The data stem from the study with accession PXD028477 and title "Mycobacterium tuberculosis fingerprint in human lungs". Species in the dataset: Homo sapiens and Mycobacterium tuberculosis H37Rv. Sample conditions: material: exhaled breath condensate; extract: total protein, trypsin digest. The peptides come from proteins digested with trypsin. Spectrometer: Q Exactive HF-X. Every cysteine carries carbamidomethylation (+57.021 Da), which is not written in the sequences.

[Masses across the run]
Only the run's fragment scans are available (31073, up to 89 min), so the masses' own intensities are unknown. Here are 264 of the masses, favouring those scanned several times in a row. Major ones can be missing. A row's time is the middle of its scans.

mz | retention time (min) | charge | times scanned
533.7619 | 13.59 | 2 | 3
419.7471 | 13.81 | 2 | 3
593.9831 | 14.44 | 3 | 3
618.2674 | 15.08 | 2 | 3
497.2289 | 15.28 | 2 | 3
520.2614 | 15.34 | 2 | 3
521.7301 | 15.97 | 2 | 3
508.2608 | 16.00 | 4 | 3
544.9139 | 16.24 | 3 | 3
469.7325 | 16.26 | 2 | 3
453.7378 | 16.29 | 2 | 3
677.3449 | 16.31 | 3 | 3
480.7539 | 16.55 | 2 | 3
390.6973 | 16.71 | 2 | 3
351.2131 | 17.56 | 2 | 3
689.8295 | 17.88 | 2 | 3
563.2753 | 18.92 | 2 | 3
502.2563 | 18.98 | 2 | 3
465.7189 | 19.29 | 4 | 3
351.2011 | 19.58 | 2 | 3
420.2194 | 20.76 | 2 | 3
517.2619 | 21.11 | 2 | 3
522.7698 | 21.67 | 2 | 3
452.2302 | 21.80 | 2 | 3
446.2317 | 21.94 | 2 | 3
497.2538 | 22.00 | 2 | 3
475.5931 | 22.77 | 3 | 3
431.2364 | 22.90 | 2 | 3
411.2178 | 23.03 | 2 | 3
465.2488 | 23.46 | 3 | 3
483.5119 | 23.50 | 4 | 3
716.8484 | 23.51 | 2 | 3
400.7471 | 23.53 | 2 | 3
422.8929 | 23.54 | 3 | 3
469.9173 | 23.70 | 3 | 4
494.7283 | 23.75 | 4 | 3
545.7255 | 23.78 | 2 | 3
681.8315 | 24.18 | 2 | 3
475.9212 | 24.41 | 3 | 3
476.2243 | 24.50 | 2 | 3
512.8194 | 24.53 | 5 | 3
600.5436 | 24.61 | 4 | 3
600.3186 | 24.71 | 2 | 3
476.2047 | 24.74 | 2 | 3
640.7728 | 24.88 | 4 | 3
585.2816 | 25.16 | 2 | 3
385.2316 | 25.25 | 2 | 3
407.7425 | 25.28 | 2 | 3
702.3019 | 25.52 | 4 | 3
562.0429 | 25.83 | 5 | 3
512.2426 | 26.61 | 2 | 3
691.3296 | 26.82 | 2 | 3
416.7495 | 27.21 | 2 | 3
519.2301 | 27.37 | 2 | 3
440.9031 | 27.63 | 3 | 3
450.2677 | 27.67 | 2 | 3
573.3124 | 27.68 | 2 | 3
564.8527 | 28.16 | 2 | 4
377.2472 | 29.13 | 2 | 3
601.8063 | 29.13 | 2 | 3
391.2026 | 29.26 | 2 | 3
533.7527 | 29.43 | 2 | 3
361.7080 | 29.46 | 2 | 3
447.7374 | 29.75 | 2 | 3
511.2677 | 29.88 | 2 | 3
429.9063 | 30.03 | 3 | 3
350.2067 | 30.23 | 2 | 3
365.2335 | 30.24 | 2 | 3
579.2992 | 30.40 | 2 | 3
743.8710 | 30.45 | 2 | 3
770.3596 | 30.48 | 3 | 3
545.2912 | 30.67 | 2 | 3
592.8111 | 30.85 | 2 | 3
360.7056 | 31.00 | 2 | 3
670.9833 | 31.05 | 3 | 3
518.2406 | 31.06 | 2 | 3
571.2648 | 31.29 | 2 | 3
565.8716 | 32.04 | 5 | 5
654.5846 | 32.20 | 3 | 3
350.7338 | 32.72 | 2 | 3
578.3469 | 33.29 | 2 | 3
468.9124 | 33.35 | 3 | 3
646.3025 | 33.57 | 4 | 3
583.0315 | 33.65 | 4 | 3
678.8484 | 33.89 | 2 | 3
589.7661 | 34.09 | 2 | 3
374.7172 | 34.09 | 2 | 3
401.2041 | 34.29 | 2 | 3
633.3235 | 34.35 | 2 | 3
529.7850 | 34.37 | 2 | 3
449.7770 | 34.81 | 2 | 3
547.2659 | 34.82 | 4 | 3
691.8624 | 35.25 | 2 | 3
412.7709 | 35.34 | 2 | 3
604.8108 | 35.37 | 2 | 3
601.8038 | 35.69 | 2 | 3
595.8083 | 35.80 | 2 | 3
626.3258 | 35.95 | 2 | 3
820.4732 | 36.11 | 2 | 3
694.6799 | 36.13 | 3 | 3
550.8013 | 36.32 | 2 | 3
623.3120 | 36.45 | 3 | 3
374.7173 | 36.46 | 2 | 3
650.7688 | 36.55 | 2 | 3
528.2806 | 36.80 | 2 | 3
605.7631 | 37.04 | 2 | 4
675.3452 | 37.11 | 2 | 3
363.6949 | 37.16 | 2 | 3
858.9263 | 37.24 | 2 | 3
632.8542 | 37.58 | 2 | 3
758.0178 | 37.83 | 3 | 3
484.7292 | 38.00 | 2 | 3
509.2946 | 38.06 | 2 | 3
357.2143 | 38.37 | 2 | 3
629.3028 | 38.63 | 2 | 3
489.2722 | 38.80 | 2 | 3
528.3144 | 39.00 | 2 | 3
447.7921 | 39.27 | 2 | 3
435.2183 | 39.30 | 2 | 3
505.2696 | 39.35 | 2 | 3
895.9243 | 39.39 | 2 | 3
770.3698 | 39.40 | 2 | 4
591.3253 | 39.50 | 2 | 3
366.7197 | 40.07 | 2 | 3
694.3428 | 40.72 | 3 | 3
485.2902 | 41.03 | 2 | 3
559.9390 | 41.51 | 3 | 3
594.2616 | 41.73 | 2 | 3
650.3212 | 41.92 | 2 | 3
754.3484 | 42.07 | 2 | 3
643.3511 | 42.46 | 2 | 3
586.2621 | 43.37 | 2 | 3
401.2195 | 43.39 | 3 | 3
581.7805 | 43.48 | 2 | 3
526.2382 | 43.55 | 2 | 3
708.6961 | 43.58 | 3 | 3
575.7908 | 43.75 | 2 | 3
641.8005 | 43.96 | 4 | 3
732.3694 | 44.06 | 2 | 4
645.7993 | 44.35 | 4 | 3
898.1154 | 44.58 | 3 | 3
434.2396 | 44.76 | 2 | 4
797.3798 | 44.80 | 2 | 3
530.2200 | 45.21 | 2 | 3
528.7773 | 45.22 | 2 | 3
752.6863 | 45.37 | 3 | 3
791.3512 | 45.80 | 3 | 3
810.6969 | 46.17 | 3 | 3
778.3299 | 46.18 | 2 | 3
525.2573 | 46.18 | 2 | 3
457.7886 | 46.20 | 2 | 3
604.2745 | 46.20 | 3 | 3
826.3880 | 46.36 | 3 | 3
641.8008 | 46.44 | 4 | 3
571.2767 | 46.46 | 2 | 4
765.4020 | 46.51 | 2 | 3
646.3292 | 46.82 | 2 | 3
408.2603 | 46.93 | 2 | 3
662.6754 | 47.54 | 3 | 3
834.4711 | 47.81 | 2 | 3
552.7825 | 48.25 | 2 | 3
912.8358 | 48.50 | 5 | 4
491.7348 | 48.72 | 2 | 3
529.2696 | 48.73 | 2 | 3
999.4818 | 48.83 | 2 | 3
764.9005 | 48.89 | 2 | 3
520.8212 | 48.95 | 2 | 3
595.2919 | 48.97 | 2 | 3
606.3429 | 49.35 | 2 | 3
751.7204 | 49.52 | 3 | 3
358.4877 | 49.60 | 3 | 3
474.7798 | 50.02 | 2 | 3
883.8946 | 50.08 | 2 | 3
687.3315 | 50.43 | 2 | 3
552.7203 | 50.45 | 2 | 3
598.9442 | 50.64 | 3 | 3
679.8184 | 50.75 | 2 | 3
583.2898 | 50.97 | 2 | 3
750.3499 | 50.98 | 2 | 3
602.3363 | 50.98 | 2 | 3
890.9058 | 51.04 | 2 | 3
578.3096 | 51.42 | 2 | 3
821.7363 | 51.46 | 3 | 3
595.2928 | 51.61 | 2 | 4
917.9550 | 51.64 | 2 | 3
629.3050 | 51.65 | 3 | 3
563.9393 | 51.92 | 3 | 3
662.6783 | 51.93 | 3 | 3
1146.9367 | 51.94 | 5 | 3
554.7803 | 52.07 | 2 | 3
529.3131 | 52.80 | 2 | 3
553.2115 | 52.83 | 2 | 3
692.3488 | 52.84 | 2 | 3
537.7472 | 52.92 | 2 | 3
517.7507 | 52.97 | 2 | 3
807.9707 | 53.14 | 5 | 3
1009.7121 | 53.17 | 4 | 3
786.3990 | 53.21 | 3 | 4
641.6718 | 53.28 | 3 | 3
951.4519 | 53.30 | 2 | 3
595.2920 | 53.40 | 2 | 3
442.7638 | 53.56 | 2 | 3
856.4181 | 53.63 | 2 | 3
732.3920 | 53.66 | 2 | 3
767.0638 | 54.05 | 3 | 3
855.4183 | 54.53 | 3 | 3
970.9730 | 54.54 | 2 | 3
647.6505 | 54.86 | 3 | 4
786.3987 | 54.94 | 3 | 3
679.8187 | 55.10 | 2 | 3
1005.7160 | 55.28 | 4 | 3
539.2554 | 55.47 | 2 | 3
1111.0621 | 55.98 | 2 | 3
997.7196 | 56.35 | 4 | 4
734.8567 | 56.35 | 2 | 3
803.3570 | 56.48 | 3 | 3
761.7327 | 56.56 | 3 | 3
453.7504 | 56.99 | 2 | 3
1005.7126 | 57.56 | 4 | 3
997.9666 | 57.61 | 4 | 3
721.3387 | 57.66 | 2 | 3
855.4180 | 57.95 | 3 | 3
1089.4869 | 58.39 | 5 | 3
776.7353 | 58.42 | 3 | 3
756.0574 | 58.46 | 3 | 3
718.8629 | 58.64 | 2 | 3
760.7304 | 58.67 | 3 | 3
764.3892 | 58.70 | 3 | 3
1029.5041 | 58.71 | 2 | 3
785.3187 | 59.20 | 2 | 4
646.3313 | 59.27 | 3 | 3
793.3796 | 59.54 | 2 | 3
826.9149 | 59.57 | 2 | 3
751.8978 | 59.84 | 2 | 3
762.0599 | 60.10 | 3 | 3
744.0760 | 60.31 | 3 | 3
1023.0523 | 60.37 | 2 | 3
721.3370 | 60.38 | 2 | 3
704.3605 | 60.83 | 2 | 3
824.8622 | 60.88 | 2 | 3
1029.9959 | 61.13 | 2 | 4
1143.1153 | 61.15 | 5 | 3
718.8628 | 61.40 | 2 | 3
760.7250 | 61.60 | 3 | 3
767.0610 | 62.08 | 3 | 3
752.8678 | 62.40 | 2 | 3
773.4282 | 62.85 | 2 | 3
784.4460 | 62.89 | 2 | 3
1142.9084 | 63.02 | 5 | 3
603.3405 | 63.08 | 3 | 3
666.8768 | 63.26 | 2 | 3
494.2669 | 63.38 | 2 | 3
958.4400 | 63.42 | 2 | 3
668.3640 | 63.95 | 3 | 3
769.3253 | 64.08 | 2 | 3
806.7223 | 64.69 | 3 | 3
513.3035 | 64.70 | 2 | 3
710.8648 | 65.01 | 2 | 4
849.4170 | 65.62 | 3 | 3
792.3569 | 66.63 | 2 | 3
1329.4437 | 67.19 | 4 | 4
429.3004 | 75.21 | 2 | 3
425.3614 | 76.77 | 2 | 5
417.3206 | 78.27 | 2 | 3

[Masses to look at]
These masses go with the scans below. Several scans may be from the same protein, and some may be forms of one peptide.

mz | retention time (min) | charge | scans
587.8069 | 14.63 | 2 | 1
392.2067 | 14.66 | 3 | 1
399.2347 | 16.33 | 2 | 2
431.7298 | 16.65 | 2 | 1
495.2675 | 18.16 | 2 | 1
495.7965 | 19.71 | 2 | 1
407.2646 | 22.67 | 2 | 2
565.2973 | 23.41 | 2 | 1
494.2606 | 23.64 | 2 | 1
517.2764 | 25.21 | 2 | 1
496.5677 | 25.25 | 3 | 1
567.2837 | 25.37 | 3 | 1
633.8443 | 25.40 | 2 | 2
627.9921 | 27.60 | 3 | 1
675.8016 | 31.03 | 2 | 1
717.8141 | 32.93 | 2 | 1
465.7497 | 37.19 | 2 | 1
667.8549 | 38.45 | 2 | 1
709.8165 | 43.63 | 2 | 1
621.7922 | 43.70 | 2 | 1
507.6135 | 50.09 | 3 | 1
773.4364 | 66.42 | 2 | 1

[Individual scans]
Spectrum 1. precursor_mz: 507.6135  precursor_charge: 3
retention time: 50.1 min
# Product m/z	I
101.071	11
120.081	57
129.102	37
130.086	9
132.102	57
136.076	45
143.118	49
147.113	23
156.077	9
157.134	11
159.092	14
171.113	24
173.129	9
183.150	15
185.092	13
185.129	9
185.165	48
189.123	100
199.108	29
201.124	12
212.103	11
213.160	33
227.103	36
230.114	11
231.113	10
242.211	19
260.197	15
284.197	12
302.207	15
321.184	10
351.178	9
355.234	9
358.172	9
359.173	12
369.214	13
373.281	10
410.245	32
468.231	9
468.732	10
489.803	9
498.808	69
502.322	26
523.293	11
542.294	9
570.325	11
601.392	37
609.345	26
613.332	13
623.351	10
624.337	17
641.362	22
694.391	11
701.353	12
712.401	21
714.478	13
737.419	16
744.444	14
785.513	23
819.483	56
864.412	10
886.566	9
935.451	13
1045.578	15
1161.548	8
Best match: AGFTVPEPLSLRPH
Confidence: 0.70
Could also be: something unlisted 0.30
Fragment matches: immonium F 120.081; y7 819.483; y7²⁺ 410.245; y5 609.345; y9 1045.578; b4-H2O 359.173; y9²⁺ 523.293; a2 101.071; y11²⁺ 623.351; y1 156.077

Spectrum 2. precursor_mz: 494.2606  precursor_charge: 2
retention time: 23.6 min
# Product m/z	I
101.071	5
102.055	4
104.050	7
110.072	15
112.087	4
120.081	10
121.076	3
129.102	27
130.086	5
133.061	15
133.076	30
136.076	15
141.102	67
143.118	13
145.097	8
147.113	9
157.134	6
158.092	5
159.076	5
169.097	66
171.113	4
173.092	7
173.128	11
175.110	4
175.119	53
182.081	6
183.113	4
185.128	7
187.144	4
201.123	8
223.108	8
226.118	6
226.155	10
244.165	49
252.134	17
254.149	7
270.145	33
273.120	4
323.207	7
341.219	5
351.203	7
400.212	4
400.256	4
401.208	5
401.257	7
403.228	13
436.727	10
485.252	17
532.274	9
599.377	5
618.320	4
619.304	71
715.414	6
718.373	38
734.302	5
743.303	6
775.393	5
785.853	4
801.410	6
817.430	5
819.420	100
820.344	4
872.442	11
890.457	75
Best match: PATVSELDR
Confidence: 0.99
Fragment matches: y7 819.420; y8 890.457; y5 619.304; a2 141.102; b2 169.097; y1 175.119; y6 718.373; b3 270.145; b3-H2O 252.134; precursor-H2O²⁺ 485.252; y3 403.228; y8-H2O 872.442; internal TV-CO 173.128; y8-H2O²⁺ 436.727; y4 532.274; internal AT-CO 145.097; internal TV 201.123; b4-H2O 351.203; internal AT 173.092; y7-H2O 801.410; y7-H2O²⁺ 401.208; y1-NH3 158.092; y2-NH3 273.120; internal TV-H2O 183.113; immonium R-NH3 112.087; immonium E 102.055

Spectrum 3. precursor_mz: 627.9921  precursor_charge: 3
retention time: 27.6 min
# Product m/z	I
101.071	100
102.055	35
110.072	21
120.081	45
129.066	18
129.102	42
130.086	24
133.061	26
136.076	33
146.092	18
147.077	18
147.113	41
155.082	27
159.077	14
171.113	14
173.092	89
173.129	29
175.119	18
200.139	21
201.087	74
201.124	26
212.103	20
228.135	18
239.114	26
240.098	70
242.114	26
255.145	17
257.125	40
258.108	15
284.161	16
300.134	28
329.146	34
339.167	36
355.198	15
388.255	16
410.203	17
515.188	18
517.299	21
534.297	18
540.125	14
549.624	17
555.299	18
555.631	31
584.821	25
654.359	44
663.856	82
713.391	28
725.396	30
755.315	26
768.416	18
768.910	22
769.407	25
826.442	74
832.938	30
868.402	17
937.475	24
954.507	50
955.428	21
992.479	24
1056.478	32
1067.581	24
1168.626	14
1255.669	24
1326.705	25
Best match: AEQQVASTLQTAHEQLK
Confidence: 0.99
Fragment matches: immonium Q 101.071; a2 173.092; y12²⁺ 663.856; b2 201.087; y7 826.442; internal EQ-H2O 240.098; y8 954.507; y5 654.359; y1-H2O 129.102; y1 147.113; internal QQ 257.125; immonium E 102.055; b3 329.146; y6 725.396; y15-NH3²⁺ 832.938; y13²⁺ 713.391; y10²⁺ 584.821; y14-NH3²⁺ 13C 769.407; y12 1326.705; y8-NH3 937.475; y9 1067.581; y1-NH3 130.086; y11 1255.669; y14-NH3²⁺ 768.910; y4 517.299; immonium H 110.072; internal QV-CO 200.139; y9²⁺ 534.297; y14-H2O²⁺ 768.416; internal QV 228.135; y3 388.255; internal EQ 258.108; internal AS 159.077; internal VA 171.113; y10 1168.626

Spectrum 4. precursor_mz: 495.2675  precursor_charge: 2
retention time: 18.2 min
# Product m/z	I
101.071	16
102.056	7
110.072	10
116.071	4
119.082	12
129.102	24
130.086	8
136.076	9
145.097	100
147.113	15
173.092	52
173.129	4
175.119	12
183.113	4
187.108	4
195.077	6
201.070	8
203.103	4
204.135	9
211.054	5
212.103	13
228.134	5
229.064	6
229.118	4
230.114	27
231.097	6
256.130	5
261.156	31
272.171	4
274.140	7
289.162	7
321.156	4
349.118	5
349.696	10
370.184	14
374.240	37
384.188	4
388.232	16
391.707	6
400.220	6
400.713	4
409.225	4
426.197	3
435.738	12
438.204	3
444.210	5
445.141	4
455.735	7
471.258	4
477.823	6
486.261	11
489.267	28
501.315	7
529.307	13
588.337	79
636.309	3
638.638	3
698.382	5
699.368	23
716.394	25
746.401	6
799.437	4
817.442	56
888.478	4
Best match: TATQVDLGGK
Confidence: 0.99
Fragment matches: a2 145.097; y6 588.337; y8 817.442; b2 173.092; y4 374.240; y3 261.156; y5 489.267; internal TQ 230.114; y7 716.394; y1-H2O 129.102; y7-NH3 699.368; immonium Q 101.071; y1 147.113; internal TQ-H2O 212.103; y9-H2O²⁺ 435.738; precursor-H2O²⁺ 486.261; y7-H2O²⁺ 349.696; y2 204.135; y1-NH3 130.086; b3 274.140; y8-H2O²⁺ 400.220; internal TQVD 444.210; b3-H2O 256.130; internal QV 228.134; y7-H2O 698.382; y2-NH3 187.108; internal DL 229.118; y9 888.478; b4-H2O 384.188; y8-H2O 799.437; y8-NH3²⁺ 400.713; y8²⁺ 409.225; y5-H2O 471.258

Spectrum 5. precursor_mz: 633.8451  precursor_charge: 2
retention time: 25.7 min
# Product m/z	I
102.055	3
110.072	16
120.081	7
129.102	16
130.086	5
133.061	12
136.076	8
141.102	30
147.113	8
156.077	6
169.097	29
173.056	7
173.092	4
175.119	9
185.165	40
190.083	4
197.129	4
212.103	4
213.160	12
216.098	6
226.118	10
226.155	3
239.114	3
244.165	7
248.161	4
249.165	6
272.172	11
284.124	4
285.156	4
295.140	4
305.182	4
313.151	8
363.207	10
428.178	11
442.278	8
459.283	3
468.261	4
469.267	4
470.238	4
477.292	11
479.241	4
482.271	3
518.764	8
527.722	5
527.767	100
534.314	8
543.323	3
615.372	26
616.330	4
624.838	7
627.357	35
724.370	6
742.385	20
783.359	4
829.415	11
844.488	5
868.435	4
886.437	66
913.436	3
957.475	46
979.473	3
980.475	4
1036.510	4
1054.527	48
Best match: IVPAGSDGQGLPR
Confidence: 0.99
Fragment matches: y11²⁺ 527.767; y9 886.437; y11 1054.527; y10 957.475; a2 185.165; y6 627.357; internal PA-CO 141.102; internal PA 169.097; y7 742.385; b2 213.160; internal PAGSD 428.178; y2 272.172; y8 829.415; internal PAG 226.118; y1 175.119; y11-H2O²⁺ 518.764; internal PAGS 313.151; y4 442.278; internal DG 173.056; precursor-H2O²⁺ 624.838; y7-H2O 724.370; internal AGS 216.098; y10-H2O²⁺ 470.238; y11-H2O 1036.510; y10²⁺ 479.241; y9-H2O 868.435; internal VP 197.129

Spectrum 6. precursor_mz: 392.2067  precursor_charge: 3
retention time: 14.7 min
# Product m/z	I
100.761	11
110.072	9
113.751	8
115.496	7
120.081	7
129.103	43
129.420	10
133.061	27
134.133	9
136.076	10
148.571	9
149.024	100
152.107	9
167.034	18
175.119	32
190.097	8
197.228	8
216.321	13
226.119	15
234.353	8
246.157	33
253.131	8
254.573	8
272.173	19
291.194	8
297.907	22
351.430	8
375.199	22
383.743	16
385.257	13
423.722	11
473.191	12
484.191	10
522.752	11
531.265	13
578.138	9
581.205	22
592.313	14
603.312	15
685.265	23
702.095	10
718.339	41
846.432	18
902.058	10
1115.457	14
Best match: LTNKDDLEAR
Confidence: 0.99
Fragment matches: y6 718.339; y2 246.157; y1 175.119; y3 375.199; y7 846.432; y5 603.312; y9²⁺ 531.265; internal DDLE 473.191; y7²⁺ 423.722; y9-NH3²⁺ 522.752

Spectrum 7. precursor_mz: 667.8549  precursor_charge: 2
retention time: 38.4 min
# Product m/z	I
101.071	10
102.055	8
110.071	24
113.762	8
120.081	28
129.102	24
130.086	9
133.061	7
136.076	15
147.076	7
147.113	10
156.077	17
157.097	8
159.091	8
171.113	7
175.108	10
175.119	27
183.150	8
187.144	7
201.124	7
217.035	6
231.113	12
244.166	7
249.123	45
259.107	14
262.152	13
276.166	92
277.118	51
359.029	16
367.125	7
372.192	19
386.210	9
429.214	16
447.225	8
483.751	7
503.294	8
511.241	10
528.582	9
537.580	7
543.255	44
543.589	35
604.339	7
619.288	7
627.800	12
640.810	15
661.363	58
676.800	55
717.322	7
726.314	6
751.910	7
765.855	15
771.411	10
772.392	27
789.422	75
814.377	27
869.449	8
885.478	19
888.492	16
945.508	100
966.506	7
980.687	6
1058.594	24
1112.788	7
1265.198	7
Best match: EFIGVQGTQLSR
Confidence: 0.99
Fragment matches: y9 945.508; y7 789.422; y6 661.363; b2 277.118; a2 249.123; immonium F 120.081; y7-NH3 772.392; y1 175.119; y10 1058.594; internal GV-CO 129.102; b3-H2O 372.192; y8 888.492; b4-H2O 429.214; b2-H2O 259.107; y2 262.152; immonium Q 101.071; y7-H2O 771.411; y7-H2O²⁺ 386.210; b4 447.225; y4 503.294; a1 102.055; internal GV 157.097; internal LS 201.124; y5 604.339; internal IG 171.113

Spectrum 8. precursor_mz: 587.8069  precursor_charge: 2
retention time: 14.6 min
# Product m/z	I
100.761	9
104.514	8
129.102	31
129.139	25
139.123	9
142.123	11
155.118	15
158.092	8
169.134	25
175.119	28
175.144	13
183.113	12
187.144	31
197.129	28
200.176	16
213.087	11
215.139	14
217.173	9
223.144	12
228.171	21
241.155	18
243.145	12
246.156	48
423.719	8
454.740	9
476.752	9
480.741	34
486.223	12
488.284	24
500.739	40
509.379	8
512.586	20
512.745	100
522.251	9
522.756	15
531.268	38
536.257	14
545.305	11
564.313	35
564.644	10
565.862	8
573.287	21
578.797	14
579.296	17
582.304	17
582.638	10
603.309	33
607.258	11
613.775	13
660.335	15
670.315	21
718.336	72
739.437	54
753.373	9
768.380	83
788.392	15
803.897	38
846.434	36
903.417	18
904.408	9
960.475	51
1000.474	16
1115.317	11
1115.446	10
The same neutral mass as scan 6, at another charge and at about the same time. Recurring here: that scan's y1, y2, y5, y6, y7, y7²⁺ and y9²⁺.
Best match: LTNKDDLEAR
Confidence: 0.99
Fragment matches: y6 718.336; y8 960.475; y2 246.156; y9²⁺ 531.268; y7 846.434; y8²⁺ 480.741; y5 603.309; a2 187.144; b2-H2O 197.129; y1 175.119; y4 488.284; precursor-NH3²⁺ 579.296; y9-NH3²⁺ 522.756; precursor-H2O²⁺ 578.797; b2 215.139; y7²⁺ 423.719; y1-NH3 158.092
Apparently also in the isolation window: SSPDQDEIQR, charge 2, m/z 587.77; its peaks: y4 545.305; y5 660.335; y6 788.392; y7 903.417; y8 1000.474

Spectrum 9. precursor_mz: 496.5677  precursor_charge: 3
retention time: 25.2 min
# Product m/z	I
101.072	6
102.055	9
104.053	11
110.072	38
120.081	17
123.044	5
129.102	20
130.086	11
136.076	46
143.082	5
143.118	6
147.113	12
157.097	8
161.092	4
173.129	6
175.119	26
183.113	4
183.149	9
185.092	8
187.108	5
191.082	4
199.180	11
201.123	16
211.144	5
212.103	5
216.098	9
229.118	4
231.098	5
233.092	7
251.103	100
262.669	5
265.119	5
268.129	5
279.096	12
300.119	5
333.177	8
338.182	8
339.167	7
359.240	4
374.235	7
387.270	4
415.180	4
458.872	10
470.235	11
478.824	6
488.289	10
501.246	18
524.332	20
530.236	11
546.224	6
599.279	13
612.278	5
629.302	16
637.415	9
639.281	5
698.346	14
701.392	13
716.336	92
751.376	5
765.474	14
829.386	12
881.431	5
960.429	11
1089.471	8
Best match: LPSTEMMVEHGEK
Confidence: 0.99
Fragment matches: immonium H 110.072; y1-H2O 129.102; y6 698.346; y5 599.279; y1 147.113; y7 829.386; immonium M 104.053; y4 470.235; y8 960.429; y1-NH3 130.086; y12³⁺ 458.872; a2 183.149; immonium E 102.055; y3 333.177; y9 1089.471; internal PSTEM 546.224; y11²⁺ 639.281; b2 211.144; internal PSTE 415.180

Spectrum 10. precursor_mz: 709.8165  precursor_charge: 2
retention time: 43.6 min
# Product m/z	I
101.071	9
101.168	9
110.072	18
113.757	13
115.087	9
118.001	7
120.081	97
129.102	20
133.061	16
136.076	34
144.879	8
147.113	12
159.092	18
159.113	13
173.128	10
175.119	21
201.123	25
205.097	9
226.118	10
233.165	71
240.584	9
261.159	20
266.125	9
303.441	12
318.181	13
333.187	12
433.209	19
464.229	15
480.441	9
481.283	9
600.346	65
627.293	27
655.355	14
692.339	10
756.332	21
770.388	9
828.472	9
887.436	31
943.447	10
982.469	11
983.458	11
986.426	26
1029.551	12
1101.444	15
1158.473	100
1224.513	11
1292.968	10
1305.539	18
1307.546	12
Best match: LFGDTEEYMTGR
Confidence: 0.99
Fragment matches: y10 1158.473; immonium F 120.081; a2 233.165; immonium Y 136.076; y5 627.293; y8 986.426; y1 175.119; y6 756.332; b2 261.159; b4 433.209; y11 1305.539; y9 1101.444; y4 464.229; b3 318.181; y3 333.187; internal FG 205.097

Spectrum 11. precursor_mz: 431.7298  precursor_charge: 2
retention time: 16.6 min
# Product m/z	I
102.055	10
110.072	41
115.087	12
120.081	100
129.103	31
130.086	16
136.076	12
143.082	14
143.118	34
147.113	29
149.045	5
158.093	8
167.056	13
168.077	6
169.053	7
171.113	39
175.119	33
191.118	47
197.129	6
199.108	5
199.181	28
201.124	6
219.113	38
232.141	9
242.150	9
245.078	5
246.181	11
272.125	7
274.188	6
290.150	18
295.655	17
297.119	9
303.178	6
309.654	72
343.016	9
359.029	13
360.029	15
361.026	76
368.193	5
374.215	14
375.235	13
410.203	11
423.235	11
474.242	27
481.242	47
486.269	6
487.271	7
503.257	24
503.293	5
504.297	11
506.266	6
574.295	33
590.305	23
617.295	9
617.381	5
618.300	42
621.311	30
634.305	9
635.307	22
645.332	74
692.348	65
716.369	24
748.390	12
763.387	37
Best match: VAAFNQGR
Confidence: 0.99
Fragment matches: immonium F 120.081; y6 692.348; b2 171.113; y7 763.387; a2 143.118; y1 175.119; y5 621.311; y4 474.242; b5 503.257; internal AAF 290.150; y2 232.141; b3 242.150; y1-NH3 158.093

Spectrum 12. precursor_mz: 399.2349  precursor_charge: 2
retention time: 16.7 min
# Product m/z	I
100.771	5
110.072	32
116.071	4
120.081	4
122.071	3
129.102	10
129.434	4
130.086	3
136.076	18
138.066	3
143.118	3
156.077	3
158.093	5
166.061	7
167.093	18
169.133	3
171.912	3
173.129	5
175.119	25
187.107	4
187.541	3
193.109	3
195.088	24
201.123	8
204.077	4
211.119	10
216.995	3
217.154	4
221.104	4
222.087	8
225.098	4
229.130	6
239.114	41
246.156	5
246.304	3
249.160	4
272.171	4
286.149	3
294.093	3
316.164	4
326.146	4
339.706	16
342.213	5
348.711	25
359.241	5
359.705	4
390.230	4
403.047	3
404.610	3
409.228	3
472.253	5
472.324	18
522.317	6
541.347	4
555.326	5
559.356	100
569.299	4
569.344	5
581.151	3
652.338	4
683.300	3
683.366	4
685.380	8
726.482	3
Best match: THSLLAR
Confidence: 0.99
Fragment matches: y5 559.356; b2 239.114; immonium H 110.072; y1 175.119; y6²⁺ 348.711; y4 472.324; y6-H2O²⁺ 339.706; a2 211.119; internal SL 201.123; y2-NH3 229.130; y3 359.241; internal SL-CO 173.129; y3-NH3 342.213; y2 246.156; y1-NH3 158.093; b3 326.146; y5-H2O 541.347; b2-H2O 221.104; precursor-H2O²⁺ 390.230; internal HS 225.098

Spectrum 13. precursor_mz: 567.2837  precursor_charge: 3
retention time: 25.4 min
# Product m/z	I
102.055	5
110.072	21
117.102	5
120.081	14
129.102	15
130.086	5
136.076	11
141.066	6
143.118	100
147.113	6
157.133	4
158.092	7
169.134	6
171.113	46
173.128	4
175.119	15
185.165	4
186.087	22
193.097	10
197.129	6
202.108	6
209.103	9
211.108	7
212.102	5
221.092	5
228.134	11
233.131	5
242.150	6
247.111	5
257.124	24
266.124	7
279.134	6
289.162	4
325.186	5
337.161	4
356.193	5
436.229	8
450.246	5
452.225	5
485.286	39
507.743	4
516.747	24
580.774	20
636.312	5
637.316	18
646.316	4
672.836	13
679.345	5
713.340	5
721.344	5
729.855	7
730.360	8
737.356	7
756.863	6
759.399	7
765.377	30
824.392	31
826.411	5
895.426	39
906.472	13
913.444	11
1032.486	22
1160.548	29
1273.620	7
Best match: AVANAIGAHASTAEFNR
Confidence: 0.90
Fragment matches: a2 143.118; b2 171.113; y8 895.426; y7 824.392; y15²⁺ 765.377; y11 1160.548; internal ANA 257.124; y9²⁺ 516.747; y9 1032.486; internal AN 186.087; immonium H 110.072; y11²⁺ 580.774; y12²⁺ 637.316; y1 175.119; immonium F 120.081; y13²⁺ 672.836; internal AH 209.103; y3 436.229; y14²⁺ 13C 730.360; y1-NH3 158.092; y14²⁺ 729.855; internal GAH 266.124; y6 737.356; y12 1273.620; y15-NH3²⁺ 756.863; b3 242.150; b4 356.193; y5 636.312; y14-NH3²⁺ 721.344; immonium E 102.055; y9-H2O²⁺ 507.743; internal GAHA 337.161; y2 289.162

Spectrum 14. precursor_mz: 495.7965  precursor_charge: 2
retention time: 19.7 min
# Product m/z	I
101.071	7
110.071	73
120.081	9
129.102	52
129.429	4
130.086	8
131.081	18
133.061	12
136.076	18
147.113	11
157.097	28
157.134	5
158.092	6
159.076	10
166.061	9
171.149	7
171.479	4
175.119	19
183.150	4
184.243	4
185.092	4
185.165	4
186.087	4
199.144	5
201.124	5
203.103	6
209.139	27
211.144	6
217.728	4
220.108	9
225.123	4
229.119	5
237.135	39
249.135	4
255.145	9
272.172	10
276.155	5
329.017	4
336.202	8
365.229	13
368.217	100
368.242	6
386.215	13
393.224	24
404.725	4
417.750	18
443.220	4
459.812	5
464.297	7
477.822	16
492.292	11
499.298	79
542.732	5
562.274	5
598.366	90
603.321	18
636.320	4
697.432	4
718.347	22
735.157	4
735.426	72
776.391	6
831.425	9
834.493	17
Best match: GVVHVINPR
Confidence: 0.99
Fragment matches: y6²⁺ 368.217; y5 598.366; y4 499.298; immonium H 110.071; y6 735.426; a2 129.102; internal VH 237.135; b2 157.097; internal VH-CO 209.139; b4 393.224; y1 175.119; y7²⁺ 417.750; y7 834.493; y3 386.215; a4 365.229; b5 492.292; y2 272.172; y2-NH3 255.145; internal VVH 336.202; a5 464.297; internal VV-CO 171.149; y1-NH3 158.092; internal VV 199.144

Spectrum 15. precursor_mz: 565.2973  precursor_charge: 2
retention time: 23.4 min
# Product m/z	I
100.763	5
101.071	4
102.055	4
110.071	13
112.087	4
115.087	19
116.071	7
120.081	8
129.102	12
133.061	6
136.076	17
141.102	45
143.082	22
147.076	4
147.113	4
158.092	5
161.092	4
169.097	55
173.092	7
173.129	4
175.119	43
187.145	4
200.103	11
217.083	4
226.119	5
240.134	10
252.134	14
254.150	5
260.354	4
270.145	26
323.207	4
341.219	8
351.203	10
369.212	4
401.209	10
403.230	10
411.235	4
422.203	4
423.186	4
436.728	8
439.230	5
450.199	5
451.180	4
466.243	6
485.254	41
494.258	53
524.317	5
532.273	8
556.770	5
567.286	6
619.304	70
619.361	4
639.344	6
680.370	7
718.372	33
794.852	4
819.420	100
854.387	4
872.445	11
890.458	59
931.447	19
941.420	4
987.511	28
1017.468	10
Compared with scan 2, this peptide measures about 142.07 Da heavier. Recurring here: scan 2's y1, y3, y4, y5, y6, y7 and y8.
Best match: AAPATVSELDR
Confidence: 0.99
Fragment matches: y7 819.420; y5 619.304; y8 890.458; internal AP 169.097; y9²⁺ 494.258; internal AP-CO 141.102; y1 175.119; y9-H2O²⁺ 485.254; y6 718.372; y9 987.511; internal PAT 270.145; b2 143.082; a2 115.087; internal PAT-H2O 252.134; y8-H2O 872.445; b3 240.134; y3 403.230; y7-H2O²⁺ 401.209; y8-H2O²⁺ 436.728; y4 532.273; internal AT 173.092; y1-NH3 158.092; immonium E 102.055; internal SE 217.083; immonium R-NH3 112.087; internal PATV 369.212

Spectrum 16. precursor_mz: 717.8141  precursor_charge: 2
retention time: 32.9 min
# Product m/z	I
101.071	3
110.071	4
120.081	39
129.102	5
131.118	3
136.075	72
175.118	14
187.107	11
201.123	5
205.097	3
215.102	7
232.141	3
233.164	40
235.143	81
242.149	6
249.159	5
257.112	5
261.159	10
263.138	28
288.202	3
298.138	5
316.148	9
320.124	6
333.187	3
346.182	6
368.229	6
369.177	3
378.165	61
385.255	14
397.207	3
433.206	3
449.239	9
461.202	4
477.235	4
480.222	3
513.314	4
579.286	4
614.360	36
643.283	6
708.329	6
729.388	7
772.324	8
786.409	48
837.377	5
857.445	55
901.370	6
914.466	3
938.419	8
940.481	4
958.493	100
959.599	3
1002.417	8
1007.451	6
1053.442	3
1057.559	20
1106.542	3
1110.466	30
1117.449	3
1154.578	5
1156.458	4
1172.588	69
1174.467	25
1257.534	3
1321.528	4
Relative to scan 10, this peptide measures about 16.00 Da heavier. Recurring here: scan 10's b2, b4, y1 and y3. Shifted by that mass: scan 10's y4 to 480.222, y5 to 643.283, y6 to 772.324, y8 to 1002.417, y9 to 1117.449.
Best match: LFGDTEEYM(ox)TGR
Confidence: 0.99
Fragment matches: immonium Y 136.075; a2 233.164; immonium F 120.081; y10-CH4SO 1110.466; y10 1174.467; y1 175.118; b2 261.159; y6 772.324; y8-CH4SO 938.419; y8 1002.417; internal FGD 320.124; y7 901.370; y6-CH4SO 708.329; y5 643.283; y7-CH4SO 837.377; y5-CH4SO 579.286; y11 1321.528; y10-H2O 1156.458; y9-CH4SO 1053.442; b4 433.206; y9 1117.449; y2 232.141; y11-CH4SO 1257.534; y4 480.222; y3 333.187

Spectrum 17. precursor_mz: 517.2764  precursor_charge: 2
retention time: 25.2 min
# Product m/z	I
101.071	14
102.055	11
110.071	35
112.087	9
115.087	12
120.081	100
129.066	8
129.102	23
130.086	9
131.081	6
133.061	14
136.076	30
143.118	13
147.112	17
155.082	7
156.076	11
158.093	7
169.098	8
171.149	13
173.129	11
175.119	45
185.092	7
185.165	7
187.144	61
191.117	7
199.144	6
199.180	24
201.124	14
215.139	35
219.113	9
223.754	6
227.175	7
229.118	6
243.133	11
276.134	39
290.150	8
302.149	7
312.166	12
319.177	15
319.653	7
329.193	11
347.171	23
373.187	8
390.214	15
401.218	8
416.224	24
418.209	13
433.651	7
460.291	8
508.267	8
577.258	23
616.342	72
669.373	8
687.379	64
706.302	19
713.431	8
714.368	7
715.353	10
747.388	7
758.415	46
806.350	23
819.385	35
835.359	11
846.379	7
Best match: AGFAAVTSPGR
Confidence: 0.99
Fragment matches: immonium F 120.081; y6 616.342; y7 687.379; y8 758.415; y1 175.119; b3 276.134; y4 416.224; b4 347.171; a4 319.177; a5 390.214; internal VT 201.124; a2 101.071; b5 418.209; y3-NH3 312.166; y3 329.193; internal VT-CO 173.129; immonium R-NH3 112.087; internal FA 219.113; precursor-H2O²⁺ 508.267; internal FAA 290.150; b2 129.066; y7-H2O 669.373; internal FA-CO 191.117; internal SP 185.092; y1-NH3 158.093; internal PG 155.082

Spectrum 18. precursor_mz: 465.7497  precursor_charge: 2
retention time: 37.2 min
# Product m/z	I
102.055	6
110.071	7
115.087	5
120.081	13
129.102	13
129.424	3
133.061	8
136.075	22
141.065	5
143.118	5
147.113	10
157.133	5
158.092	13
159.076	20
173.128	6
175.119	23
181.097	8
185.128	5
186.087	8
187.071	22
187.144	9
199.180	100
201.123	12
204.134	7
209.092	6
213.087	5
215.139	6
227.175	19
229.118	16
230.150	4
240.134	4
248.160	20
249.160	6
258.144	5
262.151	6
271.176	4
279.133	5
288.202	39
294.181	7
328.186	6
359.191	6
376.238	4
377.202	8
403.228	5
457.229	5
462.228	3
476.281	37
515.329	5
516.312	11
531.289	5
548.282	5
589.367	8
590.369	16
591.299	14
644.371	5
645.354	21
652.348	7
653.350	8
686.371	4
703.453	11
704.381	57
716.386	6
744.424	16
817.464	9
Best match: DAVELDLR
Confidence: 0.99
Fragment matches: y2 288.202; y1 175.119; b2 187.071; y5 645.354; a2 159.076; y6 744.424; y1-NH3 158.092; y4 516.312; immonium E 102.055; y3 403.228; precursor-NH3²⁺ 457.229; a3 258.144; y2-NH3 271.176

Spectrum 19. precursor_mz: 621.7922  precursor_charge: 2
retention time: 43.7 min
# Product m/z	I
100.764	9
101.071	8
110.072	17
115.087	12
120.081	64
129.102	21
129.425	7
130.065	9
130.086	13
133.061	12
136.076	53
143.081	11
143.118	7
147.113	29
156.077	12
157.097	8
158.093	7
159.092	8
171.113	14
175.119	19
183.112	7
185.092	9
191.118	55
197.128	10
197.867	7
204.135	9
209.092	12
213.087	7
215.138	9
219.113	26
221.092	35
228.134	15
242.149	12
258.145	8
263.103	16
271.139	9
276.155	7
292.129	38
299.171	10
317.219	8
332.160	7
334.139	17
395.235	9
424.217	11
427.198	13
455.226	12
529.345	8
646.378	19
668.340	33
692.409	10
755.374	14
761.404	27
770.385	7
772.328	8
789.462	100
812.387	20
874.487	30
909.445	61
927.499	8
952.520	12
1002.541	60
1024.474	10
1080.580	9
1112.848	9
Best match: AFDPGSPFGGYK
Confidence: 0.99
Fragment matches: immonium F 120.081; y9 909.445; a2 191.118; immonium Y 136.076; y6 668.340; y1 147.113; b2 219.113; y1-H2O 129.102; y8 812.387; b3 334.139; y7 755.374; y1-NH3 130.086; y9²⁺ 455.226; y4 424.217; y10 1024.474; internal SPF 332.160

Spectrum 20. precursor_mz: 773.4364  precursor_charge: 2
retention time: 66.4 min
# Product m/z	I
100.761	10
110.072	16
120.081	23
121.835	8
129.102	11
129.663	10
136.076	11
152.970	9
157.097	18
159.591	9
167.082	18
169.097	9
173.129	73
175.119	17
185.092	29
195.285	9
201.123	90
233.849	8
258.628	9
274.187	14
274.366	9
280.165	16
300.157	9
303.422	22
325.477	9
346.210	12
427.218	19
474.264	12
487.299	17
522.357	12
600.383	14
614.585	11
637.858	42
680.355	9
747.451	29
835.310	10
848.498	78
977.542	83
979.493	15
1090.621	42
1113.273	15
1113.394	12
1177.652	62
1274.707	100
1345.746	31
Best match: TVAPSLETFLNVVR
Confidence: 0.99
Fragment matches: y11 1274.707; b2 201.123; y8 977.542; y7 848.498; a2 173.129; y10 1177.652; y11²⁺ 637.858; y9 1090.621; y12 1345.746; y6 747.451; internal PS 185.092; immonium F 120.081; internal PSLE 427.218; internal PS-H2O 167.082; internal PS-CO 157.097; y1 175.119; y4 487.299; y2 274.187; y5 600.383; b7-H2O 680.355; internal AP 169.097

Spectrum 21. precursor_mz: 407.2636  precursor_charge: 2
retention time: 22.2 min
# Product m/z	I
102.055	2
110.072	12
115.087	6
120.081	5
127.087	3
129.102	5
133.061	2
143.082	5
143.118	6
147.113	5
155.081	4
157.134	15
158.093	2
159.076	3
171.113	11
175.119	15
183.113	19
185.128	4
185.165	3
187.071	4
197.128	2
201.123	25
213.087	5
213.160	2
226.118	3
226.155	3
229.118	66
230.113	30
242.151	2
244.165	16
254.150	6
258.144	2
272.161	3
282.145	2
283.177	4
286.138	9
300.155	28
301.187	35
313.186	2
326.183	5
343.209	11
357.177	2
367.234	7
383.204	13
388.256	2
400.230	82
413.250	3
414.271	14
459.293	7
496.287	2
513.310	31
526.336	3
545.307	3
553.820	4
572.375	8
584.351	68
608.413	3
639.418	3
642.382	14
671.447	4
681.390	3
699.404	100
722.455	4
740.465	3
Best match: AAVIAAAVK
Confidence: 0.90
Fragment matches: y6 572.375; y5 459.293; a2 115.087; b2 143.082; y1 147.113; y1-H2O 129.102; y7 671.447; b3 242.151; y4 388.256
Apparently also in the isolation window: LDALGPAR, charge 2, m/z 406.74; its peaks: y1 175.119; b2 229.118; b3 300.155; y3 343.209; y4 400.230; y6 584.351

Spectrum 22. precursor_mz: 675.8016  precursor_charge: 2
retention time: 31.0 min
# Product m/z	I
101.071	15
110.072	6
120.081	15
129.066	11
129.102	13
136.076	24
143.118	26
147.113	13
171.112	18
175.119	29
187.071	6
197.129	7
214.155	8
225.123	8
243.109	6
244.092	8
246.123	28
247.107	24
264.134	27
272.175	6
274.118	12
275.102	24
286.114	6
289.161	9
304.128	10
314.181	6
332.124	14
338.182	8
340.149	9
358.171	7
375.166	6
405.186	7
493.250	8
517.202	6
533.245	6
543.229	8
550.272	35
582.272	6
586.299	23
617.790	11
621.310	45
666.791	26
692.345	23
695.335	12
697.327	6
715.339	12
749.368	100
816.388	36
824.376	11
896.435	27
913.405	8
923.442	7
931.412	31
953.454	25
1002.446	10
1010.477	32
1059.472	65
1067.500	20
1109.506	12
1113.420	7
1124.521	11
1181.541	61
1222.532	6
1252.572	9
Best match: QYGADTETFYR
Confidence: 0.99
Fragment matches: y9 1059.472; y6 816.388; y7 931.412; y1 175.119; a2 264.134; precursor-H2O²⁺ 666.791; b2-NH3 275.102; immonium Y 136.076; y4 586.299; immonium F 120.081; a1 101.071; b3-NH3 332.124; y5 715.339; b2-H2O 274.118; y8 1002.446; internal GAD 244.092; y2 338.182; y7-H2O 913.405; y5²⁺ 358.171; y5-H2O 697.327; b5-H2O 517.202; y10 1222.532
Apparently also in the isolation window: QLDAVESQDFAK, charge 2, m/z 675.83; its peaks: y1 147.113; y6 695.335; y7 824.376; y8 923.442; y10 1109.506

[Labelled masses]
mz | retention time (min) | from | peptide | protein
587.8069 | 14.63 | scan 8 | LTNKDDLEAR | csm3
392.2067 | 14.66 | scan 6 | LTNKDDLEAR | csm3
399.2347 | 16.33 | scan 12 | THSLLAR | Rv2952
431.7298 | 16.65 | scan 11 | VAAFNQGR | Rv2240c
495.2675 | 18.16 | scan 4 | TATQVDLGGK | Rv2952
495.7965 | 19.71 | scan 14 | GVVHVINPR | Conserved protein (O06592)
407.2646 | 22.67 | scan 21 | AAVIAAAVK | Probable aldehyde dehydrogenase (I6X8S7)
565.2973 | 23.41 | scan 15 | AAPATVSELDR | rpsF
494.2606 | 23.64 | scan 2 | PATVSELDR | rpsF
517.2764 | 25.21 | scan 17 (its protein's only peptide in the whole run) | AGFAAVTSPGR | folC (rests on one peptide)
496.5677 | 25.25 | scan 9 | LPSTEMMVEHGEK | mmaA4
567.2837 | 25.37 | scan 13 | AVANAIGAHASTAEFNR | Rv2240c
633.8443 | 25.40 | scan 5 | IVPAGSDGQGLPR | Conserved protein (O06592)
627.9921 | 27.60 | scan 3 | AEQQVASTLQTAHEQLK | atpF
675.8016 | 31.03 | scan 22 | QYGADTETFYR | csm3
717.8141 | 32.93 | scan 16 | LFGDTEEYM(ox)TGR | csm3
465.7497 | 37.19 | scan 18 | DAVELDLR | atpF
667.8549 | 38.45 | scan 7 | EFIGVQGTQLSR | Rv2952
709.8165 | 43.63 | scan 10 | LFGDTEEYMTGR | csm3
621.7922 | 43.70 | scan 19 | AFDPGSPFGGYK | Probable aldehyde dehydrogenase (I6X8S7)
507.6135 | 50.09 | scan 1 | AGFTVPEPLSLRPH (uncertain) | mmaA4, if the peptide is right
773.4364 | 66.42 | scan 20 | TVAPSLETFLNVVR | rpsF

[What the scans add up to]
- Scans 2, 15 and 20: 3 peptides of Small ribosomal subunit protein bS6 (rpsF, P9WH31, Mycobacterium tuberculosis). These scans cover residues 18-31 and 67-77 of its 96 residues.
- Scans 3 and 18: 2 peptides of ATP synthase subunit b (atpF, P9WPV5, Mycobacterium tuberculosis). These scans cover residues 118-134 and 138-145 of its 171 residues.
- Scans 4, 7 and 12: 3 peptides of Phthiotriol/phenolphthiotriol dimycocerosates methyltransferase (Rv2952, P9WIN3, Mycobacterium tuberculosis). These scans cover residues 6-12, 73-82 and 242-253 of its 270 residues.
- Scans 5 and 14: 2 peptides of Conserved protein (Rv1598c, O06592, Mycobacterium tuberculosis). These scans cover residues 98-119 of its 136 residues.
- Scans 6, 8, 10, 16 and 22: 3 peptides of CRISPR system Cms endoribonuclease Csm3 (csm3, P9WJF9, Mycobacterium tuberculosis). These scans cover residues 65-75, 87-98 and 106-115 of its 236 residues.
- Scans 11 and 13: 2 peptides of Uncharacterized protein Rv2240c (Rv2240c, P9WLG7, Mycobacterium tuberculosis). These scans cover residues 108-115 and 160-176 of its 196 residues.
- Scans 19 and 21: 2 peptides of Probable aldehyde dehydrogenase (Rv0223c, I6X8S7, Mycobacterium tuberculosis). These scans cover residues 73-81 and 445-456 of its 487 residues.